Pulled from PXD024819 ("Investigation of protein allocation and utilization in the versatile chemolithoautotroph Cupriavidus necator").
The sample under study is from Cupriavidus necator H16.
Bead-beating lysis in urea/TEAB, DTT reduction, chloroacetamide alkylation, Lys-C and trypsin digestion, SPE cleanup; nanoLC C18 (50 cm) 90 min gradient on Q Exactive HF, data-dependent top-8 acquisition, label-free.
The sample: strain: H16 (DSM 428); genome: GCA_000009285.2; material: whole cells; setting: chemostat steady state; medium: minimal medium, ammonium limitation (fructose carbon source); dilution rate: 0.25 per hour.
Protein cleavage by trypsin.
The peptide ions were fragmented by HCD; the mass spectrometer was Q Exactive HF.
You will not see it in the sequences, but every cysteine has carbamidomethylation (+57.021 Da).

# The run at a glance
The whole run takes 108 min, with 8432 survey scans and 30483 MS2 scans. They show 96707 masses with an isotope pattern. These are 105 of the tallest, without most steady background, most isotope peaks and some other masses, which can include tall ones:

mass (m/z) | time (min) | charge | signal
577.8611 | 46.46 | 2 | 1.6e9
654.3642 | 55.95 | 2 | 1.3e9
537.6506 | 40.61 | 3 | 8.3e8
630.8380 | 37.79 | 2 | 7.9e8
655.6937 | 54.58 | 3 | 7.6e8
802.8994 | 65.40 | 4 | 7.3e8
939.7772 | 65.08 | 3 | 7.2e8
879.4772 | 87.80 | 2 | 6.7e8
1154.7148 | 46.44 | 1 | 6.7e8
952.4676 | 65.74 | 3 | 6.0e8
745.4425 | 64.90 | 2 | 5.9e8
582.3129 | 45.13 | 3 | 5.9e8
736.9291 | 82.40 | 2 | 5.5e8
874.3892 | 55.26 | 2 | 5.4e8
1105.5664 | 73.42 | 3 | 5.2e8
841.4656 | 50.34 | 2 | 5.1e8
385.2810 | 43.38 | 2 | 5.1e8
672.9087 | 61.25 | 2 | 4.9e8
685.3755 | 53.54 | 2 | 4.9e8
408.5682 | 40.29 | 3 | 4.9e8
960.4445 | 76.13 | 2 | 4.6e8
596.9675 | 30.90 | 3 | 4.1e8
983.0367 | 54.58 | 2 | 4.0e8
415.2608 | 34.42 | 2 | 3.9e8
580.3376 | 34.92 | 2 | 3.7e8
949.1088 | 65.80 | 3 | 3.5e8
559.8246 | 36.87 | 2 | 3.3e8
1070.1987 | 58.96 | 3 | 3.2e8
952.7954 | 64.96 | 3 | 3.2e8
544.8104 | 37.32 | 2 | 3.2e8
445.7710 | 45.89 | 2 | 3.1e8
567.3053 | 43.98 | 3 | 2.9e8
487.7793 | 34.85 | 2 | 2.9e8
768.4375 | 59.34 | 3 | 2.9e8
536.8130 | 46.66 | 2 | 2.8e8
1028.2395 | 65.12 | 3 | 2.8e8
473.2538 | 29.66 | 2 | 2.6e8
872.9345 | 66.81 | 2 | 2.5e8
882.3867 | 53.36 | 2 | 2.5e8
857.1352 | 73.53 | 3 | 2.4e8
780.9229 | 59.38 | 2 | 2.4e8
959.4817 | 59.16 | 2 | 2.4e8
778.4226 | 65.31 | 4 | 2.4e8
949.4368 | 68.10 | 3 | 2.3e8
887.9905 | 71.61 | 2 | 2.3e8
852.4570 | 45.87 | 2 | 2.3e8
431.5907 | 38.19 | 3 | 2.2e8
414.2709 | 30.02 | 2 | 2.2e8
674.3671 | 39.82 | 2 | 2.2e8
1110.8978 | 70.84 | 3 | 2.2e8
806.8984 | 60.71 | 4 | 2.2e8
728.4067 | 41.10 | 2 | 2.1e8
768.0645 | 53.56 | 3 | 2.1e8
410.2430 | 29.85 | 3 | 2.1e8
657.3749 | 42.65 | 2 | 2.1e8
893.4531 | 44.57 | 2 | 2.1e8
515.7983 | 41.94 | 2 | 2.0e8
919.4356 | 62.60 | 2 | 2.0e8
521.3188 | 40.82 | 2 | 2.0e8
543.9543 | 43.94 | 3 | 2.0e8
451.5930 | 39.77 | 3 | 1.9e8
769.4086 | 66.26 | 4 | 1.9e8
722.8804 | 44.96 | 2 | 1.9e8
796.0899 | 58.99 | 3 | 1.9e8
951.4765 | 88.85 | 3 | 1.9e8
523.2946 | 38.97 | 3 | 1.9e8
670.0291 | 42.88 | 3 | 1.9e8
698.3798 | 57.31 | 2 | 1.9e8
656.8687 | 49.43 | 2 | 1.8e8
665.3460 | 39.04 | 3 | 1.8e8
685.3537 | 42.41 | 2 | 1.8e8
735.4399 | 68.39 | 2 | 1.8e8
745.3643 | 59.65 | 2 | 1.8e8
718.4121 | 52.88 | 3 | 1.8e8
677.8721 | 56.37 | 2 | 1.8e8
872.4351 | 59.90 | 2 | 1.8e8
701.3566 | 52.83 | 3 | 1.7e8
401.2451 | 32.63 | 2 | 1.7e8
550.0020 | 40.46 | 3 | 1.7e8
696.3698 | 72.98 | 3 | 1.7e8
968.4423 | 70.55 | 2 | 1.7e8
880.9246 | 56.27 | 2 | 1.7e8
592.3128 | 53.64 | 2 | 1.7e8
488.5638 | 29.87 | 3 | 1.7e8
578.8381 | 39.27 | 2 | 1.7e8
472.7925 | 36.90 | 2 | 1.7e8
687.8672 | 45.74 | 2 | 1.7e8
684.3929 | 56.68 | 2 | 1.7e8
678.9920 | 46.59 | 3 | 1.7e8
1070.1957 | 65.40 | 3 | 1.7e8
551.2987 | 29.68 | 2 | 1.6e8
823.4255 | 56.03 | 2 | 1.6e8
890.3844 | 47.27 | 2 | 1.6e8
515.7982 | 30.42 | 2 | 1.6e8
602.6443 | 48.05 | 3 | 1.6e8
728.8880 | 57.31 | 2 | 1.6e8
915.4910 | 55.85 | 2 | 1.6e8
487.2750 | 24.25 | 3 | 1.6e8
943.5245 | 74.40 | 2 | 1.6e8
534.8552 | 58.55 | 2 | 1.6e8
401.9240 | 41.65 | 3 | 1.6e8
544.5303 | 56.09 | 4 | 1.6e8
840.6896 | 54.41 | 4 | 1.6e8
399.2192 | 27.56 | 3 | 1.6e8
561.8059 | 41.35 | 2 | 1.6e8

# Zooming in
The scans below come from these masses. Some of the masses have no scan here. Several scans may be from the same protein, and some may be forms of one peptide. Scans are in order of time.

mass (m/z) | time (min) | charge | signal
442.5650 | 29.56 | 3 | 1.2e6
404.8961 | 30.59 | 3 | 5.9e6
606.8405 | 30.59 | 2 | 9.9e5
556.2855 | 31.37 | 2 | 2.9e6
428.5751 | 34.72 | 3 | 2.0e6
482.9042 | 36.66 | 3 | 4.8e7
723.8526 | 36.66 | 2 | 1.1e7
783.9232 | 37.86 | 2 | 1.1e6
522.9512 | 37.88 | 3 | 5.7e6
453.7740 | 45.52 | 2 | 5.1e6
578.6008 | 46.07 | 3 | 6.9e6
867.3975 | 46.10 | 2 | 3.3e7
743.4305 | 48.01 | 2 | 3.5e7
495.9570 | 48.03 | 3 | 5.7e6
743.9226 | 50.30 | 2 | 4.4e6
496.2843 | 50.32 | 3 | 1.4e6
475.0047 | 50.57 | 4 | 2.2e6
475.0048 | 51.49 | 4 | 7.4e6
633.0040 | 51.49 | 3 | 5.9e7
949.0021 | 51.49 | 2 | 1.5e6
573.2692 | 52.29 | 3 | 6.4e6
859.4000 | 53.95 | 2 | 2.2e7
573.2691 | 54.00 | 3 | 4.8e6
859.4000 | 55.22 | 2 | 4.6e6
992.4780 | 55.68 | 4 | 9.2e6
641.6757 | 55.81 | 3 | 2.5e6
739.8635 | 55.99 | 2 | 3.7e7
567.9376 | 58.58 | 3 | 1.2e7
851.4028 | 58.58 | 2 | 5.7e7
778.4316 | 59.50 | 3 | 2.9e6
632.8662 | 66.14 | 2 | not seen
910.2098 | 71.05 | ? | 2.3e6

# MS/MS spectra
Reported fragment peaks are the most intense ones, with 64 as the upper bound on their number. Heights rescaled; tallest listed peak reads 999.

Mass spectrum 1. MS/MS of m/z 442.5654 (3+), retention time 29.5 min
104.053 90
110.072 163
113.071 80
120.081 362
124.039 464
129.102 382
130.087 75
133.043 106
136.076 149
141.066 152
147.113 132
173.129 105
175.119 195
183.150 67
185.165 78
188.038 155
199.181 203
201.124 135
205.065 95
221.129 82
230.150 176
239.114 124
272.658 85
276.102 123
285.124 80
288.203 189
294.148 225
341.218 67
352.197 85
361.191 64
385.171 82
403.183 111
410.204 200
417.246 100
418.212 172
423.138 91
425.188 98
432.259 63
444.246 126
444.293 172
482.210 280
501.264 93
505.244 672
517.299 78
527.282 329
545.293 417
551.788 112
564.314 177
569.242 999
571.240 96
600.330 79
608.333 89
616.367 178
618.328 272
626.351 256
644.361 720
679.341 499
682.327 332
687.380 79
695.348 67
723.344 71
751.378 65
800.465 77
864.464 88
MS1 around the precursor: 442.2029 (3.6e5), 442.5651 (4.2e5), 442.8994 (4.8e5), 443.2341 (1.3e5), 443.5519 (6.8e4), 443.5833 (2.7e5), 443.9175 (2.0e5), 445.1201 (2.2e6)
Ions assigned: y1 (147.113) | y2 (294.148) | y3 (425.188) | y4 (482.210) | y5 (569.242) | y5^2 (285.124) | y6 (682.327) | b4 (444.246) | b5 (545.293) | b6 (644.361) | y1-H2O (129.102) | y1-NH3 (130.087) | y2-CH4SO (230.150) | y3-CH4SO (361.191) | y4-CH4SO (418.212) | y5-CH4SO (505.244) | y6-CH4SO (618.328) | b5-H2O (527.282) | b6-H2O (626.351) | a5 (517.299) | a6 (616.367) | internal-SGM (276.102) | internal-SDTV (403.183) | internal-SGMM[+15.9949] (423.138) | imm(M) (104.053)
Candidate peptides:
1. KLSDTVISGMM[+15.9949]K - 95%
Protein: ABC-type transporter, periplasmic component: PAAT family (H16_A0472, Q0KEE9)

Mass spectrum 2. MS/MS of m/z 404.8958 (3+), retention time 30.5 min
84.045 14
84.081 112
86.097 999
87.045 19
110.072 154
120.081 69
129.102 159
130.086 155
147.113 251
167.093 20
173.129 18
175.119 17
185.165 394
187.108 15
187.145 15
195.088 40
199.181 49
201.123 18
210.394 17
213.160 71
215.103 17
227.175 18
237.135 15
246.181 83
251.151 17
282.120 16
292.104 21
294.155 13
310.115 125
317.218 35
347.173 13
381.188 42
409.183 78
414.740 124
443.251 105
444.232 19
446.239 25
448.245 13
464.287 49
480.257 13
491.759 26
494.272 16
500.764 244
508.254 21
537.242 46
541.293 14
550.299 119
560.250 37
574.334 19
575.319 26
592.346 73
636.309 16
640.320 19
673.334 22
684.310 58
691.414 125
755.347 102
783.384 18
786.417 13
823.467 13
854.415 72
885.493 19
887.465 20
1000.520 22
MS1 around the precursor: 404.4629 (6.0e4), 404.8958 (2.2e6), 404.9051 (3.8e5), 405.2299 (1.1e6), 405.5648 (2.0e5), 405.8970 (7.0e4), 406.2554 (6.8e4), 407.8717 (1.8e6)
Ions assigned: y1 (147.113) | y2 (246.181) | y3 (317.218) | y4 (464.287) | y5 (592.346) | y6 (691.414) | y7^2 (414.740) | y8 (885.493) | y8^2 (443.251) | y9 (1000.520) | y9^2 (500.764) | y10^2 (550.299) | b2 (213.160) | y1-H2O (129.102) | y1-NH3 (130.086) | y5-NH3 (575.319) | y9-H2O^2 (491.759) | y10-H2O^2 (541.293) | a2 (185.165) | internal-GH-CO (167.093) | internal-VD-CO (187.108) | internal-GH (195.088) | internal-VD (215.103) | internal-HV (237.135) | internal-GHV (294.155) | internal-DGH (310.115) | internal-QFA (347.173) | internal-VDGH (409.183) | internal-VQFA (446.239) | imm(Q-NH3) (84.045) | imm(K-NH3) (84.081) | imm(L/I) (86.097) | imm(H) (110.072) | imm(F) (120.081)
Candidate peptides:
1. LVDGHVQFAVK - 99%
Protein: Large ribosomal subunit protein bL27 (rpmA, Q0K6P5)

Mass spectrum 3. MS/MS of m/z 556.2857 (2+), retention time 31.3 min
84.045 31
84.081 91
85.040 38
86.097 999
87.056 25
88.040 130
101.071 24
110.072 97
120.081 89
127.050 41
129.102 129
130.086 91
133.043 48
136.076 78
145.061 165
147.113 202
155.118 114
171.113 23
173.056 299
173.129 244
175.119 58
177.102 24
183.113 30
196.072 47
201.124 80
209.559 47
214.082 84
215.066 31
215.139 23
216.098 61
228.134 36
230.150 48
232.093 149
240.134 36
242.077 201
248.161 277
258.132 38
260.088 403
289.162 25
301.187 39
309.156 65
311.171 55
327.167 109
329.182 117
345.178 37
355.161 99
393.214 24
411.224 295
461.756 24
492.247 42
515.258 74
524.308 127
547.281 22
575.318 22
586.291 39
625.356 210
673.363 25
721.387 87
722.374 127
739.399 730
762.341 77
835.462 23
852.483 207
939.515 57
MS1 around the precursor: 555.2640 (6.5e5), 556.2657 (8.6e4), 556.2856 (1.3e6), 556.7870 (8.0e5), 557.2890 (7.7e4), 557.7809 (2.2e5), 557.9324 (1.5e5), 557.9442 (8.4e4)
Ions assigned: y1 (147.113) | y2 (248.161) | y3 (411.224) | y4 (524.308) | y5 (625.356) | y6 (739.399) | y7 (852.483) | y8 (939.515) | b2 (173.056) | b3 (260.088) | y1-H2O (129.102) | y1-NH3 (130.086) | y2-H2O (230.150) | y3-H2O (393.214) | y6-H2O (721.387) | y6-NH3 (722.374) | y7-NH3 (835.462) | b3-H2O (242.077) | b4-H2O (355.161) | a1 (88.040) | a2 (145.061) | a3 (232.093) | parent-H2O^2 (547.281) | internal-SI-CO (173.129) | internal-SI-H2O (183.113) | internal-SI (201.124) | internal-TL (215.139) | internal-NT (216.098) | internal-IN (228.134) | internal-INT-H2O (311.171) | internal-INT (329.182) | internal-NTLY (492.247) | imm(K-NH3) (84.081) | imm(L/I) (86.097) | imm(N) (87.056) | imm(Y) (136.076)
Candidate peptides:
1. DGSINTLYTK - 99%
Protein: ABC-type transporter, periplasmic component: PAAT family (H16_A0472, Q0KEE9)

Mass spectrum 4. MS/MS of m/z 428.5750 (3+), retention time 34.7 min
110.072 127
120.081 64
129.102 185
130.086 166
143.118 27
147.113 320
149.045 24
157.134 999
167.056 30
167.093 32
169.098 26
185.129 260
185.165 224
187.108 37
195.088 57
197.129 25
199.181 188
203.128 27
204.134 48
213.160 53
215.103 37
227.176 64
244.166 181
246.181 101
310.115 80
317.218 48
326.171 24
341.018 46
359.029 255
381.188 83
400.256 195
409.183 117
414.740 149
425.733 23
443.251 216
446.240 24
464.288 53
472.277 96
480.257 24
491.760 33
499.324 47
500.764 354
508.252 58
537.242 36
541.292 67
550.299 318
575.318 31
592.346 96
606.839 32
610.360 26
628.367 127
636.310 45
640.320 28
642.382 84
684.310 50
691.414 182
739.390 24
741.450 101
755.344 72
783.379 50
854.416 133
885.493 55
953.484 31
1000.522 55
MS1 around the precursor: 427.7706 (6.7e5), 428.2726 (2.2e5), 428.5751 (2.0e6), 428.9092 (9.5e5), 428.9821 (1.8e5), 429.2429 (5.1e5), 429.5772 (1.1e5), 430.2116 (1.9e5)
Against scan 2, the neutral mass is about 71.04 Da heavier. Recurring here: that scan's y5, y6, y7^2, y8, y8^2, y9, y9^2 and y10^2.
Ions assigned: y1 (147.113) | y2 (246.181) | y3 (317.218) | y4 (464.288) | y5 (592.346) | y6 (691.414) | y7^2 (414.740) | y8 (885.493) | y8^2 (443.251) | y9 (1000.522) | y9^2 (500.764) | y10^2 (550.299) | y11^2 (606.839) | b2 (185.129) | y1-H2O (129.102) | y1-NH3 (130.086) | y5-NH3 (575.318) | y9-H2O^2 (491.760) | y10-H2O^2 (541.292) | a2 (157.134) | internal-GH-CO (167.093) | internal-LV-CO (185.165) | internal-VD-CO (187.108) | internal-GH (195.088) | internal-LV (213.160) | internal-VD (215.103) | internal-DGH (310.115) | internal-VDGH (409.183) | internal-VQFA (446.240) | imm(H) (110.072) | imm(F) (120.081)
Candidate peptides:
1. ALVDGHVQFAVK - 99%
Protein: Large ribosomal subunit protein bL27 (rpmA, Q0K6P5)

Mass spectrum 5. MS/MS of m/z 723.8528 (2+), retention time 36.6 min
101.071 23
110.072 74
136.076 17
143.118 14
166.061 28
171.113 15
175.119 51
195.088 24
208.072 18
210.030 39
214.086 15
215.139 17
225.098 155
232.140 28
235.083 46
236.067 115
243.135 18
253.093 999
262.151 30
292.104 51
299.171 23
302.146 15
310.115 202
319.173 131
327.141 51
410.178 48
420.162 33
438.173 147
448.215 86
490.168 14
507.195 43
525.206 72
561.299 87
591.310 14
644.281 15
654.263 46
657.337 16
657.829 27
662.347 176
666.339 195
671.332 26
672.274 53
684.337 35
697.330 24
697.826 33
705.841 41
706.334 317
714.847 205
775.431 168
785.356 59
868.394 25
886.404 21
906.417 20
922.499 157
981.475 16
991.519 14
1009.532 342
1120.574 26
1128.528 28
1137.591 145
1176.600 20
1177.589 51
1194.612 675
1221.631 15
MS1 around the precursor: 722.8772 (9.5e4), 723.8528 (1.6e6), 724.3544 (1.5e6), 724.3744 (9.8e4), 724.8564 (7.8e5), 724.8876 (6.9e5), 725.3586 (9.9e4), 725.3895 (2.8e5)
Ions assigned: y1 (175.119) | y2 (232.140) | y3 (319.173) | y4 (448.215) | y5 (561.299) | y6 (662.347) | y7 (775.431) | y8 (922.499) | y9 (1009.532) | y10 (1137.591) | y11 (1194.612) | y12^2 (666.339) | b2 (253.093) | b3 (310.115) | b4 (438.173) | b5 (525.206) | b6 (672.274) | b7 (785.356) | b8 (886.404) | b10 (1128.528) | y3-NH3 (302.146) | y9-H2O (991.519) | y10-NH3 (1120.574) | y11-H2O (1176.600) | y11-NH3 (1177.589) | y12-H2O^2 (657.337) | y12-NH3^2 (657.829) | b2-H2O (235.083) | b3-H2O (292.104) | b4-H2O (420.162) | b5-H2O (507.195) | b6-H2O (654.263) | b8-H2O (868.394) | b9-H2O (981.475) | a2 (225.098) | a4 (410.178) | a6 (644.281) | parent-H2O^2 (714.847) | internal-HG (195.088) | internal-LT (215.139) | internal-LE (243.135) | imm(Q) (101.071) | imm(H) (110.072)
Candidate peptides:
1. DHGQSFLTLESGR - 99%
Protein: ABC-type transporter, periplasmic component: PAAT family (H16_A0472, Q0KEE9)

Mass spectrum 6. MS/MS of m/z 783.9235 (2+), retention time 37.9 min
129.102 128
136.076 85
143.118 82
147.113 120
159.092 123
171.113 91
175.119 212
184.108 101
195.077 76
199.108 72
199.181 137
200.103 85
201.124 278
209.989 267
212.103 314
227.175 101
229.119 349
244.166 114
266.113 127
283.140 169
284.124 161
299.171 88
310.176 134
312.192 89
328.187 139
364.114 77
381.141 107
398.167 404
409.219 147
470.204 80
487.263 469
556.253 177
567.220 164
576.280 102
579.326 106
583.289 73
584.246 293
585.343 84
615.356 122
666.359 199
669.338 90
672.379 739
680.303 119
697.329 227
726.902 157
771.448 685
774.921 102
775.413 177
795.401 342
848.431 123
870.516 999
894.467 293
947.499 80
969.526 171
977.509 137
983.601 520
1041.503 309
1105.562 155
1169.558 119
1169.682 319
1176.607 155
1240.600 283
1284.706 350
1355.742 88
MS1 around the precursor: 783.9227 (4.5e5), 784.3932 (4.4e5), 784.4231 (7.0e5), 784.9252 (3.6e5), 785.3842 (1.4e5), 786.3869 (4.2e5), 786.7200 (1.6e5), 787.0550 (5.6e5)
Ions assigned: y1 (175.119) | y4 (487.263) | y5 (615.356) | y6 (672.379) | y7 (771.448) | y8 (870.516) | y9 (983.601) | y10 (1169.682) | y10^2 (585.343) | y11 (1284.706) | y12 (1355.742) | y13^2 (726.902) | b2 (212.103) | b3 (283.140) | b4 (398.167) | b5 (584.246) | b6 (697.329) | b2-NH3 (195.077) | b3-NH3 (266.113) | b4-NH3 (381.141) | b5-NH3 (567.220) | b6-NH3 (680.303) | a2 (184.108) | a5 (556.253) | a6 (669.338) | parent-H2O^2 (774.921) | parent-NH3^2 (775.413) | internal-PAD (284.124) | internal-PADW (470.204) | internal-PADWI (583.289) | imm(W) (159.092)
Candidate peptides:
1. NPADWIVVGKPQSR - 99%
Protein: ABC-type transporter, periplasmic component: PAAT family (H16_A0472, Q0KEE9)

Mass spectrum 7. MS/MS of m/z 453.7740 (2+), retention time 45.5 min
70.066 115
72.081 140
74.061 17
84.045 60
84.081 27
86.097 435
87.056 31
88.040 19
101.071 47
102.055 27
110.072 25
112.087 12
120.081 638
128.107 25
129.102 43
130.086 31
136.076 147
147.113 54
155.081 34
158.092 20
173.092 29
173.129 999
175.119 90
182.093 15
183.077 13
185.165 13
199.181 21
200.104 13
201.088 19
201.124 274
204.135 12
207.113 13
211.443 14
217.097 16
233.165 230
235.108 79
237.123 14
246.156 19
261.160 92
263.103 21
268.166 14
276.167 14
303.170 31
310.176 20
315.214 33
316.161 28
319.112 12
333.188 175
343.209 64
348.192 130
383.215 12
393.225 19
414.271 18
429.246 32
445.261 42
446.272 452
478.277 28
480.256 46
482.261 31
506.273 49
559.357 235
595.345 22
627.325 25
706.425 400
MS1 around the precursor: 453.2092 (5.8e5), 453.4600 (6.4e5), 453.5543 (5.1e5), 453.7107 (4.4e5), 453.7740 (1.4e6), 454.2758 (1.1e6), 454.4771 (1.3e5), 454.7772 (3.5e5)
Ions assigned: y1 (175.119) | y2 (276.167) | y3 (333.188) | y4 (446.272) | y5 (559.357) | y6 (706.425) | b2 (201.124) | b3 (348.192) | y1-NH3 (158.092) | y3-NH3 (316.161) | y4-NH3 (429.246) | a2 (173.129) | parent-NH3^2 (445.261) | internal-IF-CO (233.165) | internal-IF (261.160) | imm(T) (74.061) | imm(L/I) (86.097) | imm(R-NH3) (112.087) | imm(F) (120.081)
Candidate peptides:
1. SIFIIGTR - 99%
Protein: ABC-type transporter, periplasmic component: PAAT family (H16_A0472, Q0KEE9)

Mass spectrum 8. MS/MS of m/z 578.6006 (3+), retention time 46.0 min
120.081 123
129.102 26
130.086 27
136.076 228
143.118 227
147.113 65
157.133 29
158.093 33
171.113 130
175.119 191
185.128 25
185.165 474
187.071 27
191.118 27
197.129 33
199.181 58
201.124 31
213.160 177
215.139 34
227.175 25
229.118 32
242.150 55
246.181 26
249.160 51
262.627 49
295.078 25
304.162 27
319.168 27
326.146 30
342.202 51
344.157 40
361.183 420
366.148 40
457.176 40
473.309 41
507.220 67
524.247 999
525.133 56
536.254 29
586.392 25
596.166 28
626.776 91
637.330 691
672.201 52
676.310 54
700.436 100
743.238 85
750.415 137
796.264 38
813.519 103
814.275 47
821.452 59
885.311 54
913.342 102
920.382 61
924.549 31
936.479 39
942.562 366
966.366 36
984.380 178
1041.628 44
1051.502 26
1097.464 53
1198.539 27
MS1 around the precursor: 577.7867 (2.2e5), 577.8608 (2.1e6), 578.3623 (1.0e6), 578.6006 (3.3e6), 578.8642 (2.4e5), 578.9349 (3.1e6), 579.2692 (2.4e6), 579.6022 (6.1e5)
Ions assigned: y1 (175.119) | y2 (304.162) | y3 (361.183) | y4 (524.247) | y4^2 (262.627) | y5 (637.330) | y5^2 (319.168) | y6 (750.415) | y7 (821.452) | y8 (936.479) | y9 (1051.502) | y10 (1198.539) | b2 (171.113) | b3 (242.150) | b5 (536.254) | b8 (913.342) | b9 (984.380) | b10 (1097.464) | y1-NH3 (158.093) | y3-NH3 (344.157) | y4-NH3 (507.220) | b9-CH4SO (920.382) | b9-H2O (966.366) | a2 (143.118) | internal-AL-CO (157.133) | internal-AL (185.128) | internal-DA (187.071) | internal-LL-CO (199.181) | internal-LL (227.175) | internal-M[+15.9949]M[+15.9949] (295.078) | internal-AFM[+15.9949] (366.148) | internal-M[+15.9949]M[+15.9949]DD (525.133) | imm(F) (120.081) | imm(Y) (136.076)
Candidate peptides:
1. AVAFM[+15.9949]M[+15.9949]DDALLYGER - 99%
Protein: ABC-type transporter, periplasmic component: PAAT family (H16_A0472, Q0KEE9)
Further peaks fit a co-eluting peptide: LVELNLQVVK/2 at m/z 577.86, with y1 (147.113) | b2 (213.160) | y2 (246.181) | b3 (342.202) | y4 (473.309) | y5 (586.392) | y6 (700.436) | y7 (813.519) | y8 (942.562) | y9 (1041.628)

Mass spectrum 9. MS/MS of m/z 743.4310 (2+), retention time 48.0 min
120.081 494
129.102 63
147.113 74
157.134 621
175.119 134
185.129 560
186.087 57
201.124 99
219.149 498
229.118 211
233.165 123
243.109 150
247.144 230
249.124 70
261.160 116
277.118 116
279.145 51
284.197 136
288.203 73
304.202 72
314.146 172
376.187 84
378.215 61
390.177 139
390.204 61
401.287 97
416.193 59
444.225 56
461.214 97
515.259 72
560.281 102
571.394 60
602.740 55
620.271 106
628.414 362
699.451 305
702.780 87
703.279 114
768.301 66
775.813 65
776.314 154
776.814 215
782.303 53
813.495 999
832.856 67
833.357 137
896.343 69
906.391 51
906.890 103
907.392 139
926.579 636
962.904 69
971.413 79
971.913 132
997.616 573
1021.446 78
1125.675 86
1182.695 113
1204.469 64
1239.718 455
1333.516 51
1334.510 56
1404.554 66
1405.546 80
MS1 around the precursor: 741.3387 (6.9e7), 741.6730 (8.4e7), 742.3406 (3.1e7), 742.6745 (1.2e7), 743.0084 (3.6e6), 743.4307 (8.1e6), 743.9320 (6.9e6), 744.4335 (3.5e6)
Ions assigned: y1 (175.119) | y2 (288.203) | y3 (401.287) | y5 (571.394) | y6 (628.414) | y7 (699.451) | y8 (813.495) | y9 (926.579) | y10 (997.616) | y11 (1125.675) | y12 (1182.695) | y13 (1239.718) | b2 (247.144) | b6 (560.281) | a2 (219.149) | internal-AI-CO (157.134) | internal-AI (185.129) | internal-GQ (186.087) | internal-GGQ (243.109) | internal-GII (284.197) | internal-GGQA (314.146) | internal-FGGQ (390.177) | imm(F) (120.081)
Candidate peptides:
1. VFGGQAINAGGIIIR - 99%
Protein: Large ribosomal subunit protein bL27 (rpmA, Q0K6P5)

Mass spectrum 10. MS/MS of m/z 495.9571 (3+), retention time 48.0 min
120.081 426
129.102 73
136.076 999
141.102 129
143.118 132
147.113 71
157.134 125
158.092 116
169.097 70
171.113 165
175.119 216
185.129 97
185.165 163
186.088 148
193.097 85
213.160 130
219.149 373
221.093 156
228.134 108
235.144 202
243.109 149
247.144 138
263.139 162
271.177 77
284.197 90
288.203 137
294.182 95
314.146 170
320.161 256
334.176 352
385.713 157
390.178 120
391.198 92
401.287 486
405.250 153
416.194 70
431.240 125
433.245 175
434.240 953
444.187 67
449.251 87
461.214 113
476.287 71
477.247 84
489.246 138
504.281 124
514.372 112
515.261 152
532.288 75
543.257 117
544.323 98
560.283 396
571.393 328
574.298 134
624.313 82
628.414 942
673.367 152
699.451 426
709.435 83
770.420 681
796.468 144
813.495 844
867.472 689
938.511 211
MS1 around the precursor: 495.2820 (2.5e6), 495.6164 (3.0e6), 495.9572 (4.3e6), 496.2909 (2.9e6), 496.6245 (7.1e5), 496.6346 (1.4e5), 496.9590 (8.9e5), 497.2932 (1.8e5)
Same neutral mass as scan 9, at another charge and at about the same time. The peaks in common include that scan's b6, y1, y2, y3, y5, y6, y7 and y8.
Ions assigned: y1 (175.119) | y2 (288.203) | y3 (401.287) | y4 (514.372) | y5 (571.393) | y6 (628.414) | y7 (699.451) | y8 (813.495) | b2 (247.144) | b5 (489.246) | b6 (560.283) | b7 (673.367) | y1-NH3 (158.092) | y2-NH3 (271.177) | y8-NH3 (796.468) | b6-NH3 (543.257) | a2 (219.149) | a6 (532.288) | internal-AGG (186.088) | internal-GGI (228.134) | internal-GGQ (243.109) | internal-GII (284.197) | internal-GGQA (314.146) | internal-FGGQ (390.178) | imm(F) (120.081)
Candidate peptides:
1. VFGGQAINAGGIIIR - 99%
Protein: Large ribosomal subunit protein bL27 (rpmA, Q0K6P5)

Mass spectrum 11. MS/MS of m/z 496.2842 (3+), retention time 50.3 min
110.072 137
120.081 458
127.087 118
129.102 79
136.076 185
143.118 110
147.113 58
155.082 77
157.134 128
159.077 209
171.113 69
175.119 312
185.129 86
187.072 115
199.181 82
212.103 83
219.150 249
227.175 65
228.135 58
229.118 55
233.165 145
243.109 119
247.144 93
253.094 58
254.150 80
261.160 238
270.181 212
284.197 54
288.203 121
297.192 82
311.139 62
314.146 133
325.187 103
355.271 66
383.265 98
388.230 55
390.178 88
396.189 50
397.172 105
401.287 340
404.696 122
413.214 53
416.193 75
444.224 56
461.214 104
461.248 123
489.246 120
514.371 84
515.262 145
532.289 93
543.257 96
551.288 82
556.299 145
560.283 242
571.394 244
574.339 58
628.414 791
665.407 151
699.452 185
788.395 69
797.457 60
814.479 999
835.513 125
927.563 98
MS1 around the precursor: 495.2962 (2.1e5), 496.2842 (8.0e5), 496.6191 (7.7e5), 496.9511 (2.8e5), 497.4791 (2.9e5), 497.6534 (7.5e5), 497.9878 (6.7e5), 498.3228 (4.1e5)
Compared with scan 10, this peptide measures about 0.98 Da heavier. Recurring here: scan 10's b6, y1, y2, y3, y4, y5, y6 and y7. Moved by the same mass: scan 10's y8 to 814.479.
Ions assigned: y1 (175.119) | y2 (288.203) | y3 (401.287) | y4 (514.371) | y5 (571.394) | y6 (628.414) | y7 (699.452) | y8 (814.479) | y9 (927.563) | b2 (247.144) | b5 (489.246) | b6 (560.283) | b8 (788.395) | y8-NH3 (797.457) | b6-NH3 (543.257) | a2 (219.150) | a5 (461.248) | a6 (532.289) | internal-GI-CO (143.118) | internal-AI-CO (157.134) | internal-N[+0.9840]A-CO (159.077) | internal-GI (171.113) | internal-AI (185.129) | internal-N[+0.9840]A (187.072) | internal-II-CO (199.181) | internal-II (227.175) | internal-GGI (228.135) | internal-IN[+0.9840] (229.118) | internal-GGQ (243.109) | internal-GII (284.197) | internal-GGQA (314.146) | internal-FGGQ (390.178) | imm(F) (120.081)
Candidate peptides:
1. VFGGQAIN[+0.9840]AGGIIIR - 99%
Protein: Large ribosomal subunit protein bL27 (rpmA, Q0K6P5)

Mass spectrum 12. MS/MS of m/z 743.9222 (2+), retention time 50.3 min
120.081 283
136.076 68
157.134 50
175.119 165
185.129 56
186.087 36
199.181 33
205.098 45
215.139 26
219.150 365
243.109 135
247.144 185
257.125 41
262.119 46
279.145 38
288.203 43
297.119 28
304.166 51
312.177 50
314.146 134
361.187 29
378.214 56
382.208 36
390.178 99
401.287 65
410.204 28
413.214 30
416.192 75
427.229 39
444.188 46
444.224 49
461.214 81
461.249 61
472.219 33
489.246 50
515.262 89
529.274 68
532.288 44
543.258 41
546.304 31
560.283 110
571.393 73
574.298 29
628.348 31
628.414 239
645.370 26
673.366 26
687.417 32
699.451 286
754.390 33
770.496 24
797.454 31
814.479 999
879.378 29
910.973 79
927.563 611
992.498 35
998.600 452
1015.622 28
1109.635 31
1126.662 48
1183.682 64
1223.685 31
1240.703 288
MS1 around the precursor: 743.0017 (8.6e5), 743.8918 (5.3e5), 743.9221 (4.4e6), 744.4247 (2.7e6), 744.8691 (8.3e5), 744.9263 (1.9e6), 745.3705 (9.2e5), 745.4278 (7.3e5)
Same neutral mass as scan 11, at another charge and at about the same time. The peaks in common include scan 11's y1, y2, y3, y5, y6, y7, y8 and y9.
Ions assigned: y1 (175.119) | y2 (288.203) | y3 (401.287) | y5 (571.393) | y6 (628.414) | y7 (699.451) | y8 (814.479) | y9 (927.563) | y10 (998.600) | y11 (1126.662) | y12 (1183.682) | y13 (1240.703) | b2 (247.144) | b3 (304.166) | b4 (361.187) | b5 (489.246) | b6 (560.283) | b7 (673.366) | y8-NH3 (797.454) | y11-NH3 (1109.635) | y13-NH3 (1223.685) | b5-NH3 (472.219) | b6-NH3 (543.258) | a2 (219.150) | a5 (461.249) | a6 (532.288) | a7 (645.370) | internal-AI-CO (157.134) | internal-AI (185.129) | internal-GQ (186.087) | internal-FG (205.098) | internal-GGQ (243.109) | internal-GQA (257.125) | internal-FGG (262.119) | internal-GGQA (314.146) | internal-FGGQ (390.178) | imm(F) (120.081)
Candidate peptides:
1. VFGGQAIN[+0.9840]AGGIIIR - 99%
Protein: Large ribosomal subunit protein bL27 (rpmA, Q0K6P5)

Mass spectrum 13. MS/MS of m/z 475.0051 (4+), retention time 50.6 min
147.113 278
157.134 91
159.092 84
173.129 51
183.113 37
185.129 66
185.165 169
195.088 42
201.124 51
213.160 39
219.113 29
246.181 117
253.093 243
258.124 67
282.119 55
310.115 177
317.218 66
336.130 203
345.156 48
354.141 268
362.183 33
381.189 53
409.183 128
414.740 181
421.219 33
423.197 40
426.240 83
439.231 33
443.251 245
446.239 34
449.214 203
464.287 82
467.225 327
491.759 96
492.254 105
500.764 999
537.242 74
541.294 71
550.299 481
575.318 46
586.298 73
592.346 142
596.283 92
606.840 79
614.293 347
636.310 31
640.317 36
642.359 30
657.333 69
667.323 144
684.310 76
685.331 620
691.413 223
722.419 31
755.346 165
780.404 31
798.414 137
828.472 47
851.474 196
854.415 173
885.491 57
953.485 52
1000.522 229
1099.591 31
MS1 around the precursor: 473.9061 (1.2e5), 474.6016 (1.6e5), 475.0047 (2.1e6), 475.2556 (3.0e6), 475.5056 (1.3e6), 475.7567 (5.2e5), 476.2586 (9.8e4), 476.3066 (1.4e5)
Compared with scan 4, this peptide measures about 613.29 Da heavier. The peaks in common include that scan's y6, y7^2, y8, y8^2, y9, y9^2, y10^2 and y11^2. Moved by the same mass: scan 4's b2 to 798.414 (b7 here).
Ions assigned: y1 (147.113) | y2 (246.181) | y3 (317.218) | y4 (464.287) | y5 (592.346) | y6 (691.413) | y7 (828.472) | y7^2 (414.740) | y8 (885.491) | y8^2 (443.251) | y9 (1000.522) | y9^2 (500.764) | y10 (1099.591) | y10^2 (550.299) | y11^2 (606.840) | y12^2 (642.359) | b2 (253.093) | b3 (354.141) | b4 (467.225) | b5 (614.293) | b6 (685.331) | b7 (798.414) | y5-NH3 (575.318) | y9-H2O^2 (491.759) | y9-NH3^2 (492.254) | y10-H2O^2 (541.294) | b3-H2O (336.130) | b4-H2O (449.214) | b5-H2O (596.283) | b6-H2O (667.323) | b7-H2O (780.404) | a4 (439.231) | a5 (586.298) | a6 (657.333) | internal-AL-CO (157.134) | internal-AL (185.129) | internal-LV-CO (185.165) | internal-GH (195.088) | internal-LV (213.160) | internal-FA (219.113) | internal-DGH (310.115) | internal-VDGH (409.183) | internal-VQFA (446.239)
Candidate peptides:
1. DHTLFALVDGHVQFAVK - 99%
Protein: Large ribosomal subunit protein bL27 (rpmA, Q0K6P5)

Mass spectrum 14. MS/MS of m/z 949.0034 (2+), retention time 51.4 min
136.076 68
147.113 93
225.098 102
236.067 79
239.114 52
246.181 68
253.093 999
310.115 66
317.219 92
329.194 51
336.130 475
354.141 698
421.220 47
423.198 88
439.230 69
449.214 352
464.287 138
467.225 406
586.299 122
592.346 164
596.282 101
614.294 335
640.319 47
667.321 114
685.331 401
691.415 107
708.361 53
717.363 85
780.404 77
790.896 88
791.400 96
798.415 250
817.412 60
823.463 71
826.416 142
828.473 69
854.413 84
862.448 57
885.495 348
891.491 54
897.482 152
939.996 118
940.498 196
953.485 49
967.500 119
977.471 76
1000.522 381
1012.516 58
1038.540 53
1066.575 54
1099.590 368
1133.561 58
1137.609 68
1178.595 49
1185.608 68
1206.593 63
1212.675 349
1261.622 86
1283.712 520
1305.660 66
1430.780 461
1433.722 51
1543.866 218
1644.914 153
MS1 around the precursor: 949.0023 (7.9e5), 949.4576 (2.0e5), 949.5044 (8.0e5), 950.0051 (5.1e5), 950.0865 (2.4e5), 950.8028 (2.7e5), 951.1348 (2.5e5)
The same neutral mass as scan 13, at another charge. Recurring here: that scan's y3, y4, y5, y6, y7, y8, y9 and y10.
Ions assigned: y1 (147.113) | y2 (246.181) | y3 (317.219) | y4 (464.287) | y5 (592.346) | y6 (691.415) | y7 (828.473) | y8 (885.495) | y9 (1000.522) | y10 (1099.590) | y11 (1212.675) | y12 (1283.712) | y13 (1430.780) | y14 (1543.866) | y15 (1644.914) | y16^2 (891.491) | b2 (253.093) | b3 (354.141) | b4 (467.225) | b5 (614.294) | b6 (685.331) | b7 (798.415) | b8 (897.482) | b9 (1012.516) | b11 (1206.593) | b12 (1305.660) | b13 (1433.722) | b13^2 (717.363) | b14^2 (790.896) | b15^2 (826.416) | b3-H2O (336.130) | b4-H2O (449.214) | b5-H2O (596.282) | b6-H2O (667.321) | b7-H2O (780.404) | b13-H2O^2 (708.361) | b15-H2O^2 (817.412) | a2 (225.098) | a4 (439.230) | a5 (586.299) | a11 (1178.595) | parent-H2O^2 (939.996) | parent-NH3^2 (940.498) | internal-HT (239.114) | internal-DGH (310.115) | b14^2+i (791.400)
Candidate peptides:
1. DHTLFALVDGHVQFAVK - 99%
Protein: Large ribosomal subunit protein bL27 (rpmA, Q0K6P5)

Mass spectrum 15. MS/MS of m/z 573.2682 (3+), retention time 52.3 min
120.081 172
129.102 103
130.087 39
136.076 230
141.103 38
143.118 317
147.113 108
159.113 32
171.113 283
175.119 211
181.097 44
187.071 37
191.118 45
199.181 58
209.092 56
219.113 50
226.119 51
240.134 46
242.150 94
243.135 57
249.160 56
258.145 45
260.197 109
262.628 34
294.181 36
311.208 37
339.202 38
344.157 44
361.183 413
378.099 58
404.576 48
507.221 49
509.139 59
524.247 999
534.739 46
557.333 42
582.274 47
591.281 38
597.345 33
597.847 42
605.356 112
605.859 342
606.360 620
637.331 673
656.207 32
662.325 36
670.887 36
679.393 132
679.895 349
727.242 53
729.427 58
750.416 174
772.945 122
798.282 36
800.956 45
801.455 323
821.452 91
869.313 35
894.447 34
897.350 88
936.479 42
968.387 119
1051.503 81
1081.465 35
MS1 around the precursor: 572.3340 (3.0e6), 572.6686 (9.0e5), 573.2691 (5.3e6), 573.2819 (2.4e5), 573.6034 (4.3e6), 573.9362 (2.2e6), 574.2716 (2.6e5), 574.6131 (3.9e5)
Relative to scan 8, this peptide measures about 16.00 Da lighter. Shared peaks include scan 8's y3, y4, y4^2, y5, y6, y7, y8 and y9. Shifted by that mass: that scan's b8 to 897.350, b9 to 968.387, b10 to 1081.465.
Ions assigned: y1 (175.119) | y3 (361.183) | y3^2 (181.097) | y4 (524.247) | y4^2 (262.628) | y5 (637.331) | y6 (750.416) | y7 (821.452) | y8 (936.479) | y9 (1051.503) | b2 (171.113) | b3 (242.150) | b8 (897.350) | b9 (968.387) | b10 (1081.465) | y3-NH3 (344.157) | y4-NH3 (507.221) | a2 (143.118) | internal-DA (187.071) | internal-AF-CO (191.118) | internal-AF (219.113) | internal-M[+15.9949]DD (378.099) | internal-MM[+15.9949]DD (509.139) | imm(F) (120.081) | imm(Y) (136.076)
Candidate peptides:
1. AVAFMM[+15.9949]DDALLYGER - 50%
2. AVAFM[+15.9949]MDDALLYGER - 45%
The peaks do not settle the modification site.
Protein: ABC-type transporter, periplasmic component: PAAT family (H16_A0472, Q0KEE9)

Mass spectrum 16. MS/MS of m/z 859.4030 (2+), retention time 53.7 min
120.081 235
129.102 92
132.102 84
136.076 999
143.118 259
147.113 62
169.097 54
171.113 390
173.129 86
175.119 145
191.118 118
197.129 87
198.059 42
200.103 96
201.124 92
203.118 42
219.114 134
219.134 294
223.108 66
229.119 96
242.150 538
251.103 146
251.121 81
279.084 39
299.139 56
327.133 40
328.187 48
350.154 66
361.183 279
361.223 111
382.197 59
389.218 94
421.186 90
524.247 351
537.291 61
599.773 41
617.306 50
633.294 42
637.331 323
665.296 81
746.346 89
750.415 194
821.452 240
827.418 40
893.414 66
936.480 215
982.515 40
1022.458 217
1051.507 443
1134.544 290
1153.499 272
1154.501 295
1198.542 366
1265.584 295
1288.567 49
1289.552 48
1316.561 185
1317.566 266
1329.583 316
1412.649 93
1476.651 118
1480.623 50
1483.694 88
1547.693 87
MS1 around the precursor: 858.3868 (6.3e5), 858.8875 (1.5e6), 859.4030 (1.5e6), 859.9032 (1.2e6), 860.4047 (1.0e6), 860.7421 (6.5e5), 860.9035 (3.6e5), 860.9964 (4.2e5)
Relative to scan 8, the neutral mass is about 15.99 Da lighter. The peaks in common include that scan's y3, y4, y5, y6, y7, y8, y9 and y10.
Ions assigned: y1 (175.119) | y3 (361.183) | y4 (524.247) | y5 (637.331) | y6 (750.415) | y7 (821.452) | y8 (936.480) | y9 (1051.507) | y10 (1198.542) | y10^2 (599.773) | y11 (1329.583) | y11^2 (665.296) | y12 (1476.651) | y13 (1547.693) | b2 (171.113) | b3 (242.150) | b4 (389.218) | y10-CH4SO (1134.544) | y11-CH4SO (1265.584) | y11-CH4SO^2 (633.294) | y12-CH4SO (1412.649) | y13-CH4SO (1483.694) | a2 (143.118) | a4 (361.223) | internal-AF-CO (191.118) | internal-AF (219.114) | internal-MM[+15.9949] (279.084) | internal-AFM (350.154) | imm(F) (120.081) | imm(Y) (136.076)
Candidate peptides:
1. AVAFMM[+15.9949]DDALLYGER - 99%
Protein: ABC-type transporter, periplasmic component: PAAT family (H16_A0472, Q0KEE9)

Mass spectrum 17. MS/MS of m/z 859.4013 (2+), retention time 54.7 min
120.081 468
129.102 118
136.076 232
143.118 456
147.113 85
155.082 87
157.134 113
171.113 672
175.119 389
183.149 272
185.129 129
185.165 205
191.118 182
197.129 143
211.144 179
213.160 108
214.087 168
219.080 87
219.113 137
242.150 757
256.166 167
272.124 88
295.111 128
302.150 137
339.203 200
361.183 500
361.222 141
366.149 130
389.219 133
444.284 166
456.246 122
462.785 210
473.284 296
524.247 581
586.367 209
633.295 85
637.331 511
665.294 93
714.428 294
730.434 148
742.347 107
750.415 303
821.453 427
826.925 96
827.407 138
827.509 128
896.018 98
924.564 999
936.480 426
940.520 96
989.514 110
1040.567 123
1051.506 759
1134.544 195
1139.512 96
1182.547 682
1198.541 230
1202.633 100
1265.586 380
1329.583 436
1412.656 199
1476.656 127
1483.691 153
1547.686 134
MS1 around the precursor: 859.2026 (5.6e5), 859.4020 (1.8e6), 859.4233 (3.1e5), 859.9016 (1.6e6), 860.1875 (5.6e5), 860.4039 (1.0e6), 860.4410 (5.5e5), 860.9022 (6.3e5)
Same precursor as scan 16. Shared peaks include scan 16's y7, y8, y9, y10, y11, y11^2, y12 and y13.
Ions assigned: y1 (175.119) | y3 (361.183) | y4 (524.247) | y5 (637.331) | y6 (750.415) | y7 (821.453) | y8 (936.480) | y9 (1051.506) | y10 (1198.541) | y11 (1329.583) | y11^2 (665.294) | y12 (1476.656) | y13 (1547.686) | b2 (171.113) | b3 (242.150) | b4 (389.219) | y10-CH4SO (1134.544) | y11-CH4SO (1265.586) | y11-CH4SO^2 (633.295) | y12-CH4SO (1412.656) | y13-CH4SO (1483.691) | a2 (143.118) | a4 (361.222) | parent-CH4SO^2 (827.407) | internal-AL-CO (157.134) | internal-AL (185.129) | internal-AF-CO (191.118) | internal-AF (219.113) | imm(F) (120.081) | imm(Y) (136.076)
Candidate peptides:
1. AVAFMM[+15.9949]DDALLYGER - 55%
2. AVAFM[+15.9949]MDDALLYGER - 45%
The peaks do not settle the modification site.
Protein: ABC-type transporter, periplasmic component: PAAT family (H16_A0472, Q0KEE9)

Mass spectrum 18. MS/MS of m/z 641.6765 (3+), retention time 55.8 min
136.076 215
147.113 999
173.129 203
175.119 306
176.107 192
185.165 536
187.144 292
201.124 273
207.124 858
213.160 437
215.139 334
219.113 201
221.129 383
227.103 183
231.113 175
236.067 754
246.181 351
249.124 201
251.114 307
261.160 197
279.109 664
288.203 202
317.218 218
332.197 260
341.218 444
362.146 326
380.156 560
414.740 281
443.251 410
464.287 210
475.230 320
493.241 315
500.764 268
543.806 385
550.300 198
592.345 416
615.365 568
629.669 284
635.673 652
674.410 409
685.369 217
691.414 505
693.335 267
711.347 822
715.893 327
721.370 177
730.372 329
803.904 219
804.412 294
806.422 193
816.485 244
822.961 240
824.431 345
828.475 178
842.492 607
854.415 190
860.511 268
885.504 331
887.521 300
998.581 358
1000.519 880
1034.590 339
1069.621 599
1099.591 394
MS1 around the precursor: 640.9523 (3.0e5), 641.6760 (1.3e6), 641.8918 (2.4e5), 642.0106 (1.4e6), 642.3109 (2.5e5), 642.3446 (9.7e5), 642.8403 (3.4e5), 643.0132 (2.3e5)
Relative to scan 14, the neutral mass is about 26.02 Da heavier. The peaks in common include scan 14's y2, y3, y4, y5, y6, y7, y9 and y10. Shifted by that mass: scan 14's b2 to 279.109, b3 to 380.156, b4 to 493.241, b6 to 711.347, b7 to 824.431.
Ions assigned: y1 (147.113) | y2 (246.181) | y3 (317.218) | y4 (464.287) | y5 (592.345) | y6 (691.414) | y7 (828.475) | y7^2 (414.740) | y8^2 (443.251) | y9 (1000.519) | y9^2 (500.764) | y10 (1099.591) | y10^2 (550.300) | y13^2 (715.893) | y15^2 (822.961) | b2 (279.109) | b3 (380.156) | b4 (493.241) | b6 (711.347) | b7 (824.431) | b13^2 (730.372) | b14^2 (803.904) | b3-H2O (362.146) | b4-H2O (475.230) | b6-H2O (693.335) | b7-H2O (806.422) | b13-H2O^2 (721.370) | a2 (251.114) | parent-H2O^3 (635.673) | internal-LV-CO (185.165) | internal-TL-CO (187.144) | internal-LV (213.160) | internal-TL (215.139) | internal-FA (219.113) | internal-LF (261.160) | internal-LFA (332.197) | b14^2+i (804.412)
Candidate peptides:
1. [+26.0157]-DHTLFALVDGHVQFAVK - 85%
Protein: Large ribosomal subunit protein bL27 (rpmA, Q0K6P5)

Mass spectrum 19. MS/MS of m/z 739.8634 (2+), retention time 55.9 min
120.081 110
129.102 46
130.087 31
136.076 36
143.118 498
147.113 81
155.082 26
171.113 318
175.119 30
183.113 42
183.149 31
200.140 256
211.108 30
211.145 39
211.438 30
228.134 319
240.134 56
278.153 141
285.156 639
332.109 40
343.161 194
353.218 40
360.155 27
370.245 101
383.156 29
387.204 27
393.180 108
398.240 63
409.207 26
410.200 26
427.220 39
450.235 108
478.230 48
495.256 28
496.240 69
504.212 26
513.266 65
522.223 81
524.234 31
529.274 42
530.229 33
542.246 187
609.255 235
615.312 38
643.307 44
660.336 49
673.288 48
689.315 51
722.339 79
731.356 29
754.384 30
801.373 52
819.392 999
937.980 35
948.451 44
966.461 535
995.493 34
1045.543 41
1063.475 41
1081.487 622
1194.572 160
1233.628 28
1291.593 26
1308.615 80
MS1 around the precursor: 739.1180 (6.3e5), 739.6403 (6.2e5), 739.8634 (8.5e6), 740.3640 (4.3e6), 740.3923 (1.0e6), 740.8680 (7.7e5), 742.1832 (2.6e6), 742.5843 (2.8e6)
Ions assigned: y1 (147.113) | y2 (278.153) | y3 (393.180) | y4 (522.223) | y5 (609.255) | y6 (722.339) | y7 (819.392) | y7^2 (410.200) | y8 (966.461) | y9 (1081.487) | y10 (1194.572) | y11 (1308.615) | b2 (171.113) | b3 (285.156) | b4 (398.240) | b5 (513.266) | b6 (660.336) | y1-H2O (129.102) | y1-NH3 (130.087) | y4-H2O (504.212) | y8-H2O (948.451) | y9-H2O (1063.475) | y11-NH3 (1291.593) | b5-H2O (495.256) | b5-NH3 (496.240) | b6-NH3 (643.307) | a2 (143.118) | a4 (370.245) | parent-NH3^2 (731.356) | internal-PL-CO (183.149) | internal-LN-CO (200.140) | internal-PL (211.145) | internal-LN (228.134) | internal-SED (332.109) | internal-NLD (343.161) | internal-DFP (360.155) | internal-PLSE (427.220) | internal-PLSED (542.246) | internal-PLSEDM (673.288) | imm(F) (120.081)
Candidate peptides:
1. GLNLDFPLSEDMK - 99%
Protein: ABC-type transporter, periplasmic component: PAAT family (H16_A0472, Q0KEE9)

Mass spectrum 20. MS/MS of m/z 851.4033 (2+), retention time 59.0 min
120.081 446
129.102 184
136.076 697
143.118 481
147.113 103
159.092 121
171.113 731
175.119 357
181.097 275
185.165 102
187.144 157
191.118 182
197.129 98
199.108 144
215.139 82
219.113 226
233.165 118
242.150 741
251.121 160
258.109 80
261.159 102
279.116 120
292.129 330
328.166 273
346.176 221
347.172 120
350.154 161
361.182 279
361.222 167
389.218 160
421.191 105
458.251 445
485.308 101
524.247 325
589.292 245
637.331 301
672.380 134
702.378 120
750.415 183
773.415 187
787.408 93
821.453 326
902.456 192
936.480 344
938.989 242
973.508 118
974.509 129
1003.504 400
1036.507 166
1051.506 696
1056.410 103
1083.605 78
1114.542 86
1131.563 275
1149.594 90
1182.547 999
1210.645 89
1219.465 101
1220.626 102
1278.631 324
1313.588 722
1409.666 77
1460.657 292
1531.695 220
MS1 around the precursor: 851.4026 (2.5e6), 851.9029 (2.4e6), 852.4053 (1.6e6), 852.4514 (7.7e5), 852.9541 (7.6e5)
Relative to scan 16, the neutral mass is about 16.00 Da lighter. Shared peaks include that scan's y1, y3, y4, y5, y6, y7, y8 and y9. Moved by the same mass: that scan's y10 to 1182.547, y11 to 1313.588, y12 to 1460.657, y13 to 1531.695.
Ions assigned: y1 (175.119) | y3 (361.182) | y4 (524.247) | y5 (637.331) | y6 (750.415) | y7 (821.453) | y8 (936.480) | y9 (1051.506) | y10 (1182.547) | y11 (1313.588) | y12 (1460.657) | y13 (1531.695) | b2 (171.113) | b3 (242.150) | b4 (389.218) | a2 (143.118) | a4 (361.222) | internal-AF-CO (191.118) | internal-AF (219.113) | internal-FM-CO (251.121) | internal-FM (279.116) | internal-AFM (350.154) | imm(F) (120.081) | imm(Y) (136.076)
Candidate peptides:
1. AVAFMMDDALLYGER - 99%
Protein: ABC-type transporter, periplasmic component: PAAT family (H16_A0472, Q0KEE9)

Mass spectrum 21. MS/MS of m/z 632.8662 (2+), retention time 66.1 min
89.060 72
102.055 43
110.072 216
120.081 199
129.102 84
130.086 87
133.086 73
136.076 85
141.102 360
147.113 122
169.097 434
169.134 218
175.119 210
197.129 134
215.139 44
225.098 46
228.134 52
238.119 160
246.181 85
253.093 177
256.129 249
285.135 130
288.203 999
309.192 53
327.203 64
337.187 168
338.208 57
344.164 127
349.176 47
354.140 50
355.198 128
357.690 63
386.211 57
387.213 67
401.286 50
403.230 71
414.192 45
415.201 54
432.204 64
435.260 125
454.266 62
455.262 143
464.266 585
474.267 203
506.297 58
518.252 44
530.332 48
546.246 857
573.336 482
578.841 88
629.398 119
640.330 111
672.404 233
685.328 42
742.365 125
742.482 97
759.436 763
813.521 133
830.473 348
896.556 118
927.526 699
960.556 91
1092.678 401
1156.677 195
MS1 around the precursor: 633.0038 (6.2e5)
Ions assigned: y1 (175.119) | y2 (288.203) | y3 (403.230) | y4 (474.267) | y5 (573.336) | y6 (672.404) | y7 (759.436) | y8 (830.473) | y9 (927.526) | y9^2 (464.266) | b3 (338.208) | b4 (435.260) | b5 (506.297) | y9-H2O^2 (455.262) | a2 (197.129) | internal-PA-CO (141.102) | internal-PA (169.097) | internal-PAS-H2O (238.119) | internal-PAS (256.129) | internal-PASV (355.198) | internal-PASVV (454.266)
Candidate peptides:
1. [-17.0265]-QIIPASVVADIR - 99%
Protein: Beta-lactamase class C (ampC2, Q0K0W3)

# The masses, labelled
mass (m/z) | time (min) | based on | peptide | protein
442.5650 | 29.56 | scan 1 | KLSDTVISGMM[+15.9949]K | ABC-type transporter, periplasmic component: PAAT family (Q0KEE9)
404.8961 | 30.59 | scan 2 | LVDGHVQFAVK | rpmA
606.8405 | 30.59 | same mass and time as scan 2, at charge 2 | LVDGHVQFAVK | rpmA
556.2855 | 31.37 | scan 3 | DGSINTLYTK | ABC-type transporter, periplasmic component: PAAT family (Q0KEE9)
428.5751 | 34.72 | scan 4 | ALVDGHVQFAVK | rpmA
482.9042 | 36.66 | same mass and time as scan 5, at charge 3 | DHGQSFLTLESGR | ABC-type transporter, periplasmic component: PAAT family (Q0KEE9)
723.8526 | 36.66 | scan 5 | DHGQSFLTLESGR | ABC-type transporter, periplasmic component: PAAT family (Q0KEE9)
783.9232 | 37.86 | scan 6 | NPADWIVVGKPQSR | ABC-type transporter, periplasmic component: PAAT family (Q0KEE9)
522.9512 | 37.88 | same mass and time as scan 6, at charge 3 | NPADWIVVGKPQSR | ABC-type transporter, periplasmic component: PAAT family (Q0KEE9)
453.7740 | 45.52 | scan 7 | SIFIIGTR | ABC-type transporter, periplasmic component: PAAT family (Q0KEE9)
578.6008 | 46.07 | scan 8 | AVAFM[+15.9949]M[+15.9949]DDALLYGER | ABC-type transporter, periplasmic component: PAAT family (Q0KEE9)
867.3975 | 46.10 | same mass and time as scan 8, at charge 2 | AVAFM[+15.9949]M[+15.9949]DDALLYGER | ABC-type transporter, periplasmic component: PAAT family (Q0KEE9)
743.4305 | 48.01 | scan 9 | VFGGQAINAGGIIIR | rpmA
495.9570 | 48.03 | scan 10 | VFGGQAINAGGIIIR | rpmA
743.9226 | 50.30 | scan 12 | VFGGQAIN[+0.9840]AGGIIIR | rpmA
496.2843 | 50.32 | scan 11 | VFGGQAIN[+0.9840]AGGIIIR | rpmA
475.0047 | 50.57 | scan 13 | DHTLFALVDGHVQFAVK | rpmA
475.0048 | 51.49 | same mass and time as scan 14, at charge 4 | DHTLFALVDGHVQFAVK | rpmA
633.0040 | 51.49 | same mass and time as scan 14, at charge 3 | DHTLFALVDGHVQFAVK | rpmA
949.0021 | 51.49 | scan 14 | DHTLFALVDGHVQFAVK | rpmA
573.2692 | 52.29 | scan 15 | AVAFMM[+15.9949]DDALLYGER (site uncertain) | ABC-type transporter, periplasmic component: PAAT family (Q0KEE9)
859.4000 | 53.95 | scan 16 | AVAFMM[+15.9949]DDALLYGER | ABC-type transporter, periplasmic component: PAAT family (Q0KEE9)
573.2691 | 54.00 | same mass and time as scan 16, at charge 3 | AVAFMM[+15.9949]DDALLYGER | ABC-type transporter, periplasmic component: PAAT family (Q0KEE9)
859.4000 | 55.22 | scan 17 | AVAFMM[+15.9949]DDALLYGER (site uncertain) | ABC-type transporter, periplasmic component: PAAT family (Q0KEE9)
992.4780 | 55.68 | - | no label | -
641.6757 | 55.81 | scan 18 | [+26.0157]-DHTLFALVDGHVQFAVK | rpmA
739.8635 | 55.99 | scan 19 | GLNLDFPLSEDMK | ABC-type transporter, periplasmic component: PAAT family (Q0KEE9)
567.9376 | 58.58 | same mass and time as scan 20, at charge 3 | AVAFMMDDALLYGER | ABC-type transporter, periplasmic component: PAAT family (Q0KEE9)
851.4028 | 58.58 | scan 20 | AVAFMMDDALLYGER | ABC-type transporter, periplasmic component: PAAT family (Q0KEE9)
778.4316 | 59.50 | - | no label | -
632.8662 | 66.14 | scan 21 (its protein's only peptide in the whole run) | [-17.0265]-QIIPASVVADIR | ampC2 (rests on one peptide)
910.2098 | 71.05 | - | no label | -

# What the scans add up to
- Scans 1, 3, 5, 6, 7, 8, 15, 16, 17, 19 and 20: 7 peptides of ABC-type transporter, periplasmic component: PAAT family (H16_A0472, Q0KEE9). These scans cover residues 126-133, 183-210, 215-228, 244-265 and 275-287 of its 299 residues.
- Scans 2, 4, 9, 10, 11, 12, 13, 14 and 18: 4 peptides of Large ribosomal subunit protein bL27 (rpmA, Q0K6P5). These scans cover residues 25-39 and 56-72 of its 86 residues.